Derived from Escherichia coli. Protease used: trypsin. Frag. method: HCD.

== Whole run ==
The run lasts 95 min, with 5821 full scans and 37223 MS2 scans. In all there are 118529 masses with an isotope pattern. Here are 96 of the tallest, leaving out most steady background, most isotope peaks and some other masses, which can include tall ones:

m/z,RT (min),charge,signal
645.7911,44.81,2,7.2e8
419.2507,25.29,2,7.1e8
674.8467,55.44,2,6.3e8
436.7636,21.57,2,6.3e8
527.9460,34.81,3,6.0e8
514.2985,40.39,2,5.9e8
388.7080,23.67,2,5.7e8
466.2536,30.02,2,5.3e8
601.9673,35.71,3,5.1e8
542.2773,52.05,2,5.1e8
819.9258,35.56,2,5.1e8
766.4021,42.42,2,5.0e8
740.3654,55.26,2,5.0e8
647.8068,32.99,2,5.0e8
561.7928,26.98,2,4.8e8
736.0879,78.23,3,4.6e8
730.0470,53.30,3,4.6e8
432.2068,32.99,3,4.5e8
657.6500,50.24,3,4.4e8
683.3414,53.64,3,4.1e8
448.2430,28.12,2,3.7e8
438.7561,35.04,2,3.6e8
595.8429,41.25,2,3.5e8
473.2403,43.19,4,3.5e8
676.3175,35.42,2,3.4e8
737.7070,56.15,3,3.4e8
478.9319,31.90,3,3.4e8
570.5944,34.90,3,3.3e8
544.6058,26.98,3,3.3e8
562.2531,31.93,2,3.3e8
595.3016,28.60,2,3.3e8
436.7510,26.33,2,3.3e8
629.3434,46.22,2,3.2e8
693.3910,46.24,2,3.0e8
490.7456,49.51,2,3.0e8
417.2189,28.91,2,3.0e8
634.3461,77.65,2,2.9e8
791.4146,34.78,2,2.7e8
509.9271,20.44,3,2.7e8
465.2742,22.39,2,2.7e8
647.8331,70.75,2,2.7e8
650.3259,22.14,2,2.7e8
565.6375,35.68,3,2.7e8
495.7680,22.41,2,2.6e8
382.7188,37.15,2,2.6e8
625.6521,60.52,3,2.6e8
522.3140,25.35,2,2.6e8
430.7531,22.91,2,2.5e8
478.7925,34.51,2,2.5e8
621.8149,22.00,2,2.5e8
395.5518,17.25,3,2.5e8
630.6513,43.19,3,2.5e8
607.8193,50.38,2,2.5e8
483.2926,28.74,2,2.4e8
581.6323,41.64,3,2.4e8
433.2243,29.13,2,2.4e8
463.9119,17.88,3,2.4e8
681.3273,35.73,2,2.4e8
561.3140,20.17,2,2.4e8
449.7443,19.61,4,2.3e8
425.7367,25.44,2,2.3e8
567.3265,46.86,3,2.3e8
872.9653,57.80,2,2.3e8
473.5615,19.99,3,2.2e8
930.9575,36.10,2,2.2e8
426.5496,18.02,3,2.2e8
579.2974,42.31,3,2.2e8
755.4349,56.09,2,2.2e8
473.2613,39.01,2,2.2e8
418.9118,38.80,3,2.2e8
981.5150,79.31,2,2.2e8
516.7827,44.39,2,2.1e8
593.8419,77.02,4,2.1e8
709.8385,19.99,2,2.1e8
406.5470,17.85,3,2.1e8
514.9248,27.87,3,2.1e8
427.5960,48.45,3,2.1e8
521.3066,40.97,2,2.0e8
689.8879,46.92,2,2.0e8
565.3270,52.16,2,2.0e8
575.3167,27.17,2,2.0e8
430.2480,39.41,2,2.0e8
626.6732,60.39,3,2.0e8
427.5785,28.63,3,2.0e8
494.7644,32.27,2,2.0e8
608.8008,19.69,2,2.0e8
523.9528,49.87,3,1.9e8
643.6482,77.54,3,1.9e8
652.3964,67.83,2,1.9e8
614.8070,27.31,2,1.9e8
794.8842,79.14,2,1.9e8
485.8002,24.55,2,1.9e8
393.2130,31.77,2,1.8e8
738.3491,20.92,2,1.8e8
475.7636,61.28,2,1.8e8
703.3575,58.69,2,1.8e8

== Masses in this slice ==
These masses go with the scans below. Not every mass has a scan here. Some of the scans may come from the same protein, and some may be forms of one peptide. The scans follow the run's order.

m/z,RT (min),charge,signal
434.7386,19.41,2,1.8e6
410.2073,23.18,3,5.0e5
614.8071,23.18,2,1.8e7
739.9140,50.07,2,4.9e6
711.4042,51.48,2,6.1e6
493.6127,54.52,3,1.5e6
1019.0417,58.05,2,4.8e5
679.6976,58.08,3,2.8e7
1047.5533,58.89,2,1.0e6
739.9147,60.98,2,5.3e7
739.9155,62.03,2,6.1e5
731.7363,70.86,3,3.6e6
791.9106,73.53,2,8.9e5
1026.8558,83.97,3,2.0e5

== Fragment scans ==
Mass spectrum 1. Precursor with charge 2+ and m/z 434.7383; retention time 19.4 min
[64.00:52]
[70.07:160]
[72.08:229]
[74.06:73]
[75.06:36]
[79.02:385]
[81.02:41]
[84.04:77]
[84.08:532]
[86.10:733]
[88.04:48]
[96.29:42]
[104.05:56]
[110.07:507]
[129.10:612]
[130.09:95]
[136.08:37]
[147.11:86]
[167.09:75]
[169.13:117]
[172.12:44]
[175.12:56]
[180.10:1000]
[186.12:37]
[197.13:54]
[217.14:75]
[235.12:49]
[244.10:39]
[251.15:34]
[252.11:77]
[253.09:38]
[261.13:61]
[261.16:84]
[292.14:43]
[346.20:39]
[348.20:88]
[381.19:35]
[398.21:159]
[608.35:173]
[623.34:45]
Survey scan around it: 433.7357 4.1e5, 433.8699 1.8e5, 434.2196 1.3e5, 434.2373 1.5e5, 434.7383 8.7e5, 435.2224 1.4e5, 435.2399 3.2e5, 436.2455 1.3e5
Proposed sequence: LM[Oxidation]PLHNK
Estimated confidence: high, 99%
Assignments:
[64.00:52] (?)
[70.07:160] (imm P)
[72.08:229] (?)
[74.06:73] (?)
[75.06:36] (?)
[79.02:385] (?)
[81.02:41] (?)
[84.04:77] (?)
[84.08:532] (imm K-NH3)
[86.10:733] (imm L/I)
[88.04:48] (?)
[96.29:42] (?)
[104.05:56] (imm M)
[110.07:507] (imm H)
[129.10:612] (y1-H2O)
[130.09:95] (y1-NH3)
[136.08:37] (?)
[147.11:86] (y1)
[167.09:75] (?)
[169.13:117] (?)
[172.12:44] (?)
[175.12:56] (?)
[180.10:1000] (?)
[186.12:37] (?)
[197.13:54] (b2-CH4SO)
[217.14:75] (?)
[235.12:49] (?)
[244.10:39] (?)
[251.15:34] (?)
[252.11:77] (?)
[253.09:38] (?)
[261.13:61] (b2)
[261.16:84] (y2)
[292.14:43] (?)
[346.20:39] (?)
[348.20:88] (PLH internal)
[381.19:35] (y3-NH3)
[398.21:159] (y3)
[608.35:173] (y5)
[623.34:45] (?)

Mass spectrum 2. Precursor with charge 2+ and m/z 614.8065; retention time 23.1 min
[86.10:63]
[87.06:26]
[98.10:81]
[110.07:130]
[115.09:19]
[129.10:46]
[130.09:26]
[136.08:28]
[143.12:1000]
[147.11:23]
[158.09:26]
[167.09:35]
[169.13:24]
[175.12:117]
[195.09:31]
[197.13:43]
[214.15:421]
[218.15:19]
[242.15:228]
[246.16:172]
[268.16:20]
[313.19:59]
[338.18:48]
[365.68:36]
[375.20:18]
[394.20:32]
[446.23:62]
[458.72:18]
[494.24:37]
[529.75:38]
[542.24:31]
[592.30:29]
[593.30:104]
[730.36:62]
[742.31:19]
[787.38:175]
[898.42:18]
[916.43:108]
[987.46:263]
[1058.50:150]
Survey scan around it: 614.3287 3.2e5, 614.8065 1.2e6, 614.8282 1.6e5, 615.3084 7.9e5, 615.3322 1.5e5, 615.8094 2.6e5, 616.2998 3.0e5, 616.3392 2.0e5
Proposed sequence: [Carbamidomethyl]-LAAEGHFAEAR
Estimated confidence: fairly high, 85%
Assignments:
[86.10:63] (imm L/I)
[87.06:26] (?)
[98.10:81] (?)
[110.07:130] (imm H)
[115.09:19] (?)
[129.10:46] (?)
[130.09:26] (?)
[136.08:28] (?)
[143.12:1000] (a1)
[147.11:23] (?)
[158.09:26] (y1-NH3)
[167.09:35] (GH-CO internal)
[169.13:24] (?)
[175.12:117] (y1)
[195.09:31] (GH internal)
[197.13:43] (?)
[214.15:421] (a2)
[218.15:19] (?)
[242.15:228] (b2)
[246.16:172] (y2)
[268.16:20] (?)
[313.19:59] (b3)
[338.18:48] (?)
[365.68:36] (y6++)
[375.20:18] (y3)
[394.20:32] (y7++)
[446.23:62] (y4)
[458.72:18] (y8++)
[494.24:37] (y9++)
[529.75:38] (y10++)
[542.24:31] (?)
[592.30:29] (?)
[593.30:104] (y5)
[730.36:62] (y6)
[742.31:19] (?)
[787.38:175] (y7)
[898.42:18] (y8-H2O)
[916.43:108] (y8)
[987.46:263] (y9)
[1058.50:150] (y10)

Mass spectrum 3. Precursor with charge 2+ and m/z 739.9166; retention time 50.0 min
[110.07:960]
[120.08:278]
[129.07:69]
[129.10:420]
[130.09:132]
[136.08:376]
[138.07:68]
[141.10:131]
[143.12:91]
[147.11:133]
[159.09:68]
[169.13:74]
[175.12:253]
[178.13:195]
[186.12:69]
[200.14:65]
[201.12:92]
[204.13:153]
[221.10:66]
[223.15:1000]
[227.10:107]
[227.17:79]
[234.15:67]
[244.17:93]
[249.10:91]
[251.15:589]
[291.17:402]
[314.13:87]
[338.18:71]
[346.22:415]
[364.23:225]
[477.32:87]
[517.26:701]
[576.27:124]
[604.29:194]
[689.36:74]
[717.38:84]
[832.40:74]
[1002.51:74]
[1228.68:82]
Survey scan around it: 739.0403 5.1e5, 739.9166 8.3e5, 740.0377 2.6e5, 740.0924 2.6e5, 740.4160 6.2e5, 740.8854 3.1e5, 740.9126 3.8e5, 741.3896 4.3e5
Proposed sequence: HILIAVDLSPE[Carbamidomethyl]SK
Estimated confidence: medium, 70%
Assignments:
[110.07:960] (imm H)
[120.08:278] (?)
[129.07:69] (?)
[129.10:420] (y1-H2O)
[130.09:132] (y1-NH3)
[136.08:376] (?)
[138.07:68] (?)
[141.10:131] (?)
[143.12:91] (?)
[147.11:133] (y1)
[159.09:68] (?)
[169.13:74] (?)
[175.12:253] (?)
[178.13:195] (?)
[186.12:69] (?)
[200.14:65] (?)
[201.12:92] (LS internal)
[204.13:153] (?)
[221.10:66] (?)
[223.15:1000] (a2)
[227.10:107] (?)
[227.17:79] (IL internal)
[234.15:67] (y2)
[244.17:93] (?)
[249.10:91] (?)
[251.15:589] (b2)
[291.17:402] (?)
[314.13:87] (?)
[338.18:71] (?)
[346.22:415] (b3-H2O)
[364.23:225] (b3)
[477.32:87] (b4)
[517.26:701] (y4)
[576.27:124] (?)
[604.29:194] (y5)
[689.36:74] (?)
[717.38:84] (y6)
[832.40:74] (y7)
[1002.51:74] (y9)
[1228.68:82] (y11)

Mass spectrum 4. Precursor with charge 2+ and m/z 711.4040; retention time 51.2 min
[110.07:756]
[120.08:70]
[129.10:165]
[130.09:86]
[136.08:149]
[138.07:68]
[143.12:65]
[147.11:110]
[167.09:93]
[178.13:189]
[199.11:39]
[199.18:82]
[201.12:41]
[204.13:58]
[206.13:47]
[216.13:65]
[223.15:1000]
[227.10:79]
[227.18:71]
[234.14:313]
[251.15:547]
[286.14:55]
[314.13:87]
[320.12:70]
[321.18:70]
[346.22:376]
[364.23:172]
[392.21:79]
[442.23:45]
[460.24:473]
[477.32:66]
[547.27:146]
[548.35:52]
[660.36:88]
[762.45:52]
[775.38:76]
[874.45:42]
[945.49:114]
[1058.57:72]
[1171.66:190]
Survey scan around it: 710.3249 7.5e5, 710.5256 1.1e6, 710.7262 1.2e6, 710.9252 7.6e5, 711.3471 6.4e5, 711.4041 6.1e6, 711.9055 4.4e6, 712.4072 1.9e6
Proposed sequence: HILIAVDLSPESK
Estimated confidence: high, 99%
Assignments:
[110.07:756] (imm H)
[120.08:70] (?)
[129.10:165] (y1-H2O)
[130.09:86] (y1-NH3)
[136.08:149] (?)
[138.07:68] (?)
[143.12:65] (?)
[147.11:110] (y1)
[167.09:93] (?)
[178.13:189] (?)
[199.11:39] (PE-CO internal)
[199.18:82] (IL-CO internal)
[201.12:41] (LS internal)
[204.13:58] (?)
[206.13:47] (?)
[216.13:65] (y2-H2O)
[223.15:1000] (a2)
[227.10:79] (PE internal)
[227.18:71] (IL internal)
[234.14:313] (y2)
[251.15:547] (b2)
[286.14:55] (AVD internal)
[314.13:87] (SPE internal)
[320.12:70] (?)
[321.18:70] (?)
[346.22:376] (b3-H2O)
[364.23:172] (b3)
[392.21:79] (?)
[442.23:45] (y4-H2O)
[460.24:473] (y4)
[477.32:66] (b4)
[547.27:146] (y5)
[548.35:52] (b5)
[660.36:88] (y6)
[762.45:52] (b7)
[775.38:76] (y7)
[874.45:42] (y8)
[945.49:114] (y9)
[1058.57:72] (y10)
[1171.66:190] (y11)

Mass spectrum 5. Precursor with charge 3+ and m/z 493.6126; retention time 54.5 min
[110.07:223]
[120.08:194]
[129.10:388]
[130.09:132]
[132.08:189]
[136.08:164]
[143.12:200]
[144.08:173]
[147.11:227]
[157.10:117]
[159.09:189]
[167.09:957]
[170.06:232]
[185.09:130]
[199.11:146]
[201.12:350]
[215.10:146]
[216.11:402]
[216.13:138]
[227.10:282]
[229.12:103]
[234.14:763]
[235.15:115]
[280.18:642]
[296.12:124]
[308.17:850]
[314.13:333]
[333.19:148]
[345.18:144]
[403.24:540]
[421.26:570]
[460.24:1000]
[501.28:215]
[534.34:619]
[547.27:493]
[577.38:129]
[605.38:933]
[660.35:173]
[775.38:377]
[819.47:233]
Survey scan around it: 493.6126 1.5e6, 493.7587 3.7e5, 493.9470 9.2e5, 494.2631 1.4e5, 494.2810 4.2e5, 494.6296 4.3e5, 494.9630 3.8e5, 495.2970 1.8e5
Proposed sequence: [Carbamidomethyl]-HILIAVDLSPESK
Estimated confidence: low, 40%
Other possibilities: H[Carbamidomethyl]ILIAVDLSPESK (very low, 30%)
Assignments (top candidate):
[110.07:223] (imm H)
[120.08:194] (?)
[129.10:388] (y1-H2O)
[130.09:132] (y1-NH3)
[132.08:189] (?)
[136.08:164] (?)
[143.12:200] (?)
[144.08:173] (?)
[147.11:227] (y1)
[157.10:117] (SP-CO internal)
[159.09:189] (?)
[167.09:957] (a1)
[170.06:232] (?)
[185.09:130] (SP internal)
[199.11:146] (PE-CO internal)
[201.12:350] (LS internal)
[215.10:146] (VD internal)
[216.11:402] (?)
[216.13:138] (y2-H2O)
[227.10:282] (PE internal)
[229.12:103] (DL internal)
[234.14:763] (y2)
[235.15:115] (?)
[280.18:642] (a2)
[296.12:124] (SPE-H2O internal)
[308.17:850] (b2)
[314.13:333] (SPE internal)
[333.19:148] (?)
[345.18:144] (y3-H2O)
[403.24:540] (b3-H2O)
[421.26:570] (b3)
[460.24:1000] (y4)
[501.28:215] (?)
[534.34:619] (b4)
[547.27:493] (y5)
[577.38:129] (a5)
[605.38:933] (b5)
[660.35:173] (y6)
[775.38:377] (y7)
[819.47:233] (b7)

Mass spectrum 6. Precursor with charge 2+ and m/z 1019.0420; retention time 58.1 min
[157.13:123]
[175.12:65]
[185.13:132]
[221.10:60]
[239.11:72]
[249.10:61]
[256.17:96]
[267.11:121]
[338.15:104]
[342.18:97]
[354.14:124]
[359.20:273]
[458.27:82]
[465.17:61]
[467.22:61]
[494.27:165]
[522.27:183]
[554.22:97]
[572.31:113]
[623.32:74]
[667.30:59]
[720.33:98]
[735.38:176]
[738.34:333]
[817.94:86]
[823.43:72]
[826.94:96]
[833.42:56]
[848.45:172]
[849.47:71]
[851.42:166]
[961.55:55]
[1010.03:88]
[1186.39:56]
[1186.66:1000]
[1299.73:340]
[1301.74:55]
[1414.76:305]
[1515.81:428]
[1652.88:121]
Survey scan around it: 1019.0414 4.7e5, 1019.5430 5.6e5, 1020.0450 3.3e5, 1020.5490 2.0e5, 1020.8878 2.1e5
Proposed sequence: AIAEHTDLPQILYNVPSR
Estimated confidence: high, 99%
Assignments:
[157.13:123] (a2)
[175.12:65] (y1)
[185.13:132] (b2)
[221.10:60] (HT-H2O internal)
[239.11:72] (HT internal)
[249.10:61] (EH-H2O internal)
[256.17:96] (b3)
[267.11:121] (EH internal)
[338.15:104] (AEH internal)
[342.18:97] (y3-NH3)
[354.14:124] (HTD internal)
[359.20:273] (y3)
[458.27:82] (y4)
[465.17:61] (?)
[467.22:61] (HTDL internal)
[494.27:165] (a5)
[522.27:183] (b5)
[554.22:97] (?)
[572.31:113] (y5)
[623.32:74] (b6)
[667.30:59] (?)
[720.33:98] (b7-H2O)
[735.38:176] (y6)
[738.34:333] (b7)
[817.94:86] (y14-H2O++)
[823.43:72] (a8)
[826.94:96] (y14++)
[833.42:56] (b8-H2O)
[848.45:172] (y7)
[849.47:71] (?)
[851.42:166] (b8)
[961.55:55] (y8)
[1010.03:88] (precursor-H2O++)
[1186.39:56] (?)
[1186.66:1000] (y10)
[1299.73:340] (y11)
[1301.74:55] (?)
[1414.76:305] (y12)
[1515.81:428] (y13)
[1652.88:121] (y14)

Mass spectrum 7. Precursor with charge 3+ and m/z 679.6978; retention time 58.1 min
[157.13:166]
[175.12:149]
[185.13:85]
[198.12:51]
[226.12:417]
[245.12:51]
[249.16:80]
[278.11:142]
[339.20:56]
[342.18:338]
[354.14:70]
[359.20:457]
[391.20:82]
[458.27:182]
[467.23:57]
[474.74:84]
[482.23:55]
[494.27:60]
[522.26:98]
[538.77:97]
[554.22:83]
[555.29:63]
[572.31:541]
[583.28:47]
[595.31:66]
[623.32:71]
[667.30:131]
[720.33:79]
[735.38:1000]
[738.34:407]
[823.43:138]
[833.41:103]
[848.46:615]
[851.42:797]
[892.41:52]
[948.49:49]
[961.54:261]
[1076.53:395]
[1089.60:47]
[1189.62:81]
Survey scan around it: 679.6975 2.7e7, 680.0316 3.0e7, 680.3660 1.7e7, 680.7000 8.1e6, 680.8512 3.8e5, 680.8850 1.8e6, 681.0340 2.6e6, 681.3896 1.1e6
Same neutral mass as scan 6, at another charge and at about the same time. The peaks in common include scan 6's b8, y1, y3, y4, y5, y6, y7 and y8.
Proposed sequence: AIAEHTDLPQILYNVPSR
Estimated confidence: high, 99%
Assignments:
[157.13:166] (a2)
[175.12:149] (y1)
[185.13:85] (b2)
[198.12:51] (PQ-CO internal)
[226.12:417] (PQ internal)
[245.12:51] (y2-NH3)
[249.16:80] (?)
[278.11:142] (YN internal)
[339.20:56] (LPQ internal)
[342.18:338] (y3-NH3)
[354.14:70] (HTD internal)
[359.20:457] (y3)
[391.20:82] (LYN internal)
[458.27:182] (y4)
[467.23:57] (HTDL internal)
[474.74:84] (b9++)
[482.23:55] (?)
[494.27:60] (a5)
[522.26:98] (b5)
[538.77:97] (b10++)
[554.22:83] (?)
[555.29:63] (y5-NH3)
[572.31:541] (y5)
[583.28:47] (?)
[595.31:66] (b11++)
[623.32:71] (b6)
[667.30:131] (?)
[720.33:79] (b7-H2O)
[735.38:1000] (y6)
[738.34:407] (b7)
[823.43:138] (a8)
[833.41:103] (b8-H2O)
[848.46:615] (y7)
[851.42:797] (b8)
[892.41:52] (?)
[948.49:49] (?)
[961.54:261] (y8)
[1076.53:395] (b10)
[1089.60:47] (y9)
[1189.62:81] (b11)

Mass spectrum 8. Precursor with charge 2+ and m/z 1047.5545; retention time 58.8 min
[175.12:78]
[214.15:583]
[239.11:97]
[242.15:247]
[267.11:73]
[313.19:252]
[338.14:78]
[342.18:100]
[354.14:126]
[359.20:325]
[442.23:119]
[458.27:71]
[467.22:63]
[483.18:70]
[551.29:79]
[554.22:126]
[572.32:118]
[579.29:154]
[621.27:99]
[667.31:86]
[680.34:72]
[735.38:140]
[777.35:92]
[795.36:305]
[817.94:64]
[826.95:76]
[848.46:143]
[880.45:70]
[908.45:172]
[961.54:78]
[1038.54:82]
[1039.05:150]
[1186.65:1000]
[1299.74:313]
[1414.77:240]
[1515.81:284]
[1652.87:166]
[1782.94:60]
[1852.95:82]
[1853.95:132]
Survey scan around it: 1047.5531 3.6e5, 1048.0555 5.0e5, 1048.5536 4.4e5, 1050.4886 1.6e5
Relative to scan 7, this peptide measures about 57.02 Da heavier. The peaks in common include that scan's y1, y3, y4, y5, y6, y7 and y8. Moved by the same mass: scan 7's b2 to 242.15, b5 to 579.29, b6 to 680.34, b7 to 795.36, b8 to 908.45.
Proposed sequence: [Carbamidomethyl]-AIAEHTDLPQILYNVPSR
Estimated confidence: medium, 75%
Assignments:
[175.12:78] (y1)
[214.15:583] (a2)
[239.11:97] (HT internal)
[242.15:247] (b2)
[267.11:73] (EH internal)
[313.19:252] (b3)
[338.14:78] (AEH internal)
[342.18:100] (y3-NH3)
[354.14:126] (HTD internal)
[359.20:325] (y3)
[442.23:119] (b4)
[458.27:71] (y4)
[467.22:63] (HTDL internal)
[483.18:70] (EHTD internal)
[551.29:79] (a5)
[554.22:126] (?)
[572.32:118] (y5)
[579.29:154] (b5)
[621.27:99] (?)
[667.31:86] (?)
[680.34:72] (b6)
[735.38:140] (y6)
[777.35:92] (b7-H2O)
[795.36:305] (b7)
[817.94:64] (y14-H2O++)
[826.95:76] (y14++)
[848.46:143] (y7)
[880.45:70] (a8)
[908.45:172] (b8)
[961.54:78] (y8)
[1038.54:82] (precursor-H2O++)
[1039.05:150] (precursor-NH3++)
[1186.65:1000] (y10)
[1299.74:313] (y11)
[1414.77:240] (y12)
[1515.81:284] (y13)
[1652.87:166] (y14)
[1782.94:60] (?)
[1852.95:82] (y16)
[1853.95:132] (y16 isotope)

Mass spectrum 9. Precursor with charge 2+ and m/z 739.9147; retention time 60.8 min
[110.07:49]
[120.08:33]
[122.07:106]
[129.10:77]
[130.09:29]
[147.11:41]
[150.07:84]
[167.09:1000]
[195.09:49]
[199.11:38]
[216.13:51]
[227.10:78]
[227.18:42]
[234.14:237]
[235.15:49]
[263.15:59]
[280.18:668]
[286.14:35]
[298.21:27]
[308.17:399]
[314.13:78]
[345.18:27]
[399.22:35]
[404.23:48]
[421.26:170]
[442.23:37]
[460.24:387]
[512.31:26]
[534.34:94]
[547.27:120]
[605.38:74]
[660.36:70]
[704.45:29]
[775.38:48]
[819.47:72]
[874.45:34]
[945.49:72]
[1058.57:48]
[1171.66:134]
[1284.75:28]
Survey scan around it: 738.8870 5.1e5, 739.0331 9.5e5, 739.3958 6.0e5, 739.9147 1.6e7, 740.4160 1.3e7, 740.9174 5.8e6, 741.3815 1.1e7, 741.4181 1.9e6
Against scan 4, the neutral mass is about 57.02 Da heavier. Recurring here: that scan's y4, y5, y6, y7, y8, y9, y10 and y11. Moved by the same mass: that scan's b2 to 308.17, b3 to 421.26, b4 to 534.34, b5 to 605.38, b7 to 819.47.
Proposed sequence: [Carbamidomethyl]-HILIAVDLSPESK
Estimated confidence: medium, 65%
Other possibilities: H[Carbamidomethyl]ILIAVDLSPESK (very low, 25%)
Assignments (top candidate):
[110.07:49] (imm H)
[120.08:33] (?)
[122.07:106] (?)
[129.10:77] (y1-H2O)
[130.09:29] (y1-NH3)
[147.11:41] (y1)
[150.07:84] (?)
[167.09:1000] (a1)
[195.09:49] (b1)
[199.11:38] (PE-CO internal)
[216.13:51] (y2-H2O)
[227.10:78] (PE internal)
[227.18:42] (IL internal)
[234.14:237] (y2)
[235.15:49] (?)
[263.15:59] (?)
[280.18:668] (a2)
[286.14:35] (AVD internal)
[298.21:27] (LIA internal)
[308.17:399] (b2)
[314.13:78] (SPE internal)
[345.18:27] (y3-H2O)
[399.22:35] (IAVD internal)
[404.23:48] (?)
[421.26:170] (b3)
[442.23:37] (y4-H2O)
[460.24:387] (y4)
[512.31:26] (?)
[534.34:94] (b4)
[547.27:120] (y5)
[605.38:74] (b5)
[660.36:70] (y6)
[704.45:29] (b6)
[775.38:48] (y7)
[819.47:72] (b7)
[874.45:34] (y8)
[945.49:72] (y9)
[1058.57:48] (y10)
[1171.66:134] (y11)
[1284.75:28] (y12)

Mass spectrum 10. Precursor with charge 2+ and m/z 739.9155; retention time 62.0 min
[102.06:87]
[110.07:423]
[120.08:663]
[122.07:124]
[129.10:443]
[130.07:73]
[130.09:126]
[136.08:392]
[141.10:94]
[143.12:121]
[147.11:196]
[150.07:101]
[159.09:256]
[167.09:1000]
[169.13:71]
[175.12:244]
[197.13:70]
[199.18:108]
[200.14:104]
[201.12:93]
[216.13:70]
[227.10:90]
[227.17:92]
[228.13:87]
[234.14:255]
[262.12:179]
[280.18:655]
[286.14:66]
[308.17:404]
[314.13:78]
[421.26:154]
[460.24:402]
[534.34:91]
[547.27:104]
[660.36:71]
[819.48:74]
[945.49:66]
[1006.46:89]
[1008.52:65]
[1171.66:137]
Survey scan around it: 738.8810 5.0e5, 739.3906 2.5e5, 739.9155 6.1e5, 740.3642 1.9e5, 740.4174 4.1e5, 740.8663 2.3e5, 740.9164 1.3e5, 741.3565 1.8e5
Proposed sequence: H[Carbamidomethyl]ILIAVDLSPESK
Estimated confidence: very low, 35%
Other possibilities: [Carbamidomethyl]-HILIAVDLSPESK (very low, 30%)
Assignments (top candidate):
[102.06:87] (imm E)
[110.07:423] (imm H)
[120.08:663] (?)
[122.07:124] (?)
[129.10:443] (y1-H2O)
[130.07:73] (?)
[130.09:126] (y1-NH3)
[136.08:392] (?)
[141.10:94] (?)
[143.12:121] (?)
[147.11:196] (y1)
[150.07:101] (?)
[159.09:256] (?)
[167.09:1000] (a1)
[169.13:71] (?)
[175.12:244] (?)
[197.13:70] (?)
[199.18:108] (IL-CO internal)
[200.14:104] (?)
[201.12:93] (LS internal)
[216.13:70] (y2-H2O)
[227.10:90] (PE internal)
[227.17:92] (IL internal)
[228.13:87] (?)
[234.14:255] (y2)
[262.12:179] (?)
[280.18:655] (a2)
[286.14:66] (AVD internal)
[308.17:404] (b2)
[314.13:78] (SPE internal)
[421.26:154] (b3)
[460.24:402] (y4)
[534.34:91] (b4)
[547.27:104] (y5)
[660.36:71] (y6)
[819.48:74] (b7)
[945.49:66] (y9)
[1006.46:89] (?)
[1008.52:65] (?)
[1171.66:137] (y11)

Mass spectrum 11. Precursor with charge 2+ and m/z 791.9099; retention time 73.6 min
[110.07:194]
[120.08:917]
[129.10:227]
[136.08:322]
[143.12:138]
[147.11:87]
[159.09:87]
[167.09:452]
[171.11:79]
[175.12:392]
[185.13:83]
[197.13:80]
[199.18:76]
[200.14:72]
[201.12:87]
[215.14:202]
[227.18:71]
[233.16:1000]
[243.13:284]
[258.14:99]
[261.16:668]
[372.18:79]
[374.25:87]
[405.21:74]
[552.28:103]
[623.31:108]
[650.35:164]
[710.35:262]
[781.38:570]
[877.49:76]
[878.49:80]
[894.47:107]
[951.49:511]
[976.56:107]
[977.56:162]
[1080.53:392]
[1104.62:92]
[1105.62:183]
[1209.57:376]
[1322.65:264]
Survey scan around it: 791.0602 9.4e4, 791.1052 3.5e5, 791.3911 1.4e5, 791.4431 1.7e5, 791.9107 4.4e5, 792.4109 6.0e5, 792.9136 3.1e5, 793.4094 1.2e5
Proposed sequence: FIIEEGIASAFTER
Estimated confidence: high, 99%
Assignments:
[110.07:194] (?)
[120.08:917] (imm F)
[129.10:227] (?)
[136.08:322] (?)
[143.12:138] (GI-CO internal)
[147.11:87] (?)
[159.09:87] (?)
[167.09:452] (?)
[171.11:79] (GI internal)
[175.12:392] (y1)
[185.13:83] (IA internal)
[197.13:80] (?)
[199.18:76] (II-CO internal)
[200.14:72] (?)
[201.12:87] (?)
[215.14:202] (IE-CO internal)
[227.18:71] (II internal)
[233.16:1000] (a2)
[243.13:284] (IE internal)
[258.14:99] (?)
[261.16:668] (b2)
[372.18:79] (IEE internal)
[374.25:87] (b3)
[405.21:74] (y3)
[552.28:103] (y4)
[623.31:108] (y5)
[650.35:164] (?)
[710.35:262] (y6)
[781.38:570] (y7)
[877.49:76] (?)
[878.49:80] (?)
[894.47:107] (y8)
[951.49:511] (y9)
[976.56:107] (?)
[977.56:162] (?)
[1080.53:392] (y10)
[1104.62:92] (?)
[1105.62:183] (?)
[1209.57:376] (y11)
[1322.65:264] (y12)

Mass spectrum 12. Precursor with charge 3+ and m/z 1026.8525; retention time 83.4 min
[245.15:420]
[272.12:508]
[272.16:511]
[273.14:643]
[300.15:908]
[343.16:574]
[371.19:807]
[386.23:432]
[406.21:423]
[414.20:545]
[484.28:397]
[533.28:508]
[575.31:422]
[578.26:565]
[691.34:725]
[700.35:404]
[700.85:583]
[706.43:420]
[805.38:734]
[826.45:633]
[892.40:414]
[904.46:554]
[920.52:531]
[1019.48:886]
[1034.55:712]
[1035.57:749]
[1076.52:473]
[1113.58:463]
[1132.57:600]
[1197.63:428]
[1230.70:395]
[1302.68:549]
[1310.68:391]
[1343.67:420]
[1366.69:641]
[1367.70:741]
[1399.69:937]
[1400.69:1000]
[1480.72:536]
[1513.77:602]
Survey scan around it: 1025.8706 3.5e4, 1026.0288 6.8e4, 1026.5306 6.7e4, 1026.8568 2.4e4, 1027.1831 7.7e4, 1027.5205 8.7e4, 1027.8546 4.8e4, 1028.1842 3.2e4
Proposed sequence: VSLIH[Carbamidomethyl]VDVNYSDLYTGLIDVNLGDMQK
Estimated confidence: low, 45%
Other possibilities: [Carbamidomethyl]-VSLIHVDVNYSDLYTGLIDVNLGDMQK (very low, 10%)
Assignments (top candidate):
[245.15:420] (?)
[272.12:508] (?)
[272.16:511] (TGL internal)
[273.14:643] (?)
[300.15:908] (?)
[343.16:574] (?)
[371.19:807] (?)
[386.23:432] (?)
[406.21:423] (y3)
[414.20:545] (?)
[484.28:397] (?)
[533.28:508] (?)
[575.31:422] (?)
[578.26:565] (y5)
[691.34:725] (y6)
[700.35:404] (b12++)
[700.85:583] (b12++ isotope)
[706.43:420] (b6)
[805.38:734] (y7)
[826.45:633] (?)
[892.40:414] (?)
[904.46:554] (y8)
[920.52:531] (b8)
[1019.48:886] (y9)
[1034.55:712] (b9)
[1035.57:749] (?)
[1076.52:473] (?)
[1113.58:463] (?)
[1132.57:600] (y10)
[1197.63:428] (b10)
[1230.70:395] (?)
[1302.68:549] (y12)
[1310.68:391] (?)
[1343.67:420] (?)
[1366.69:641] (?)
[1367.70:741] (?)
[1399.69:937] (b12)
[1400.69:1000] (b12 isotope)
[1480.72:536] (?)
[1513.77:602] (?)

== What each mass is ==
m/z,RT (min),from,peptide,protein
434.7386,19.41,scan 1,LM[Oxidation]PLHNK,dapA
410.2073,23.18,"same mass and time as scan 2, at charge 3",[Carbamidomethyl]-LAAEGHFAEAR,dapA
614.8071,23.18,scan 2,[Carbamidomethyl]-LAAEGHFAEAR,dapA
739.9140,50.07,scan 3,HILIAVDLSPE[Carbamidomethyl]SK (uncertain),"uspA, if the peptide is right"
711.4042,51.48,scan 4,HILIAVDLSPESK,uspA
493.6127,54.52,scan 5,[Carbamidomethyl]-HILIAVDLSPESK (only a guess),"uspA, if the peptide is right"
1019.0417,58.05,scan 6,AIAEHTDLPQILYNVPSR,dapA
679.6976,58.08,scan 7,AIAEHTDLPQILYNVPSR,dapA
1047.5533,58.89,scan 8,[Carbamidomethyl]-AIAEHTDLPQILYNVPSR (uncertain),"dapA, if the peptide is right"
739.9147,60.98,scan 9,[Carbamidomethyl]-HILIAVDLSPESK (site uncertain),uspA
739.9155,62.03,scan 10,H[Carbamidomethyl]ILIAVDLSPESK (only a guess),"uspA, if the peptide is right"
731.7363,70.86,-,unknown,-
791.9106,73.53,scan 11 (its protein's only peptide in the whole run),FIIEEGIASAFTER,sad (rests on one peptide)
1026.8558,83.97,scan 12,VSLIH[Carbamidomethyl]VDVNYSDLYTGLIDVNLGDMQK (only a guess),"uspA, if the peptide is right"

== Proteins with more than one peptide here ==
- Scans 1, 2, 6 and 7: 3 peptides of 4-hydroxy-tetrahydrodipicolinate synthase (dapA, P63944). These scans cover residues 121-138, 220-230 and 236-242 of its 292 residues. Scan 8 may belong here too.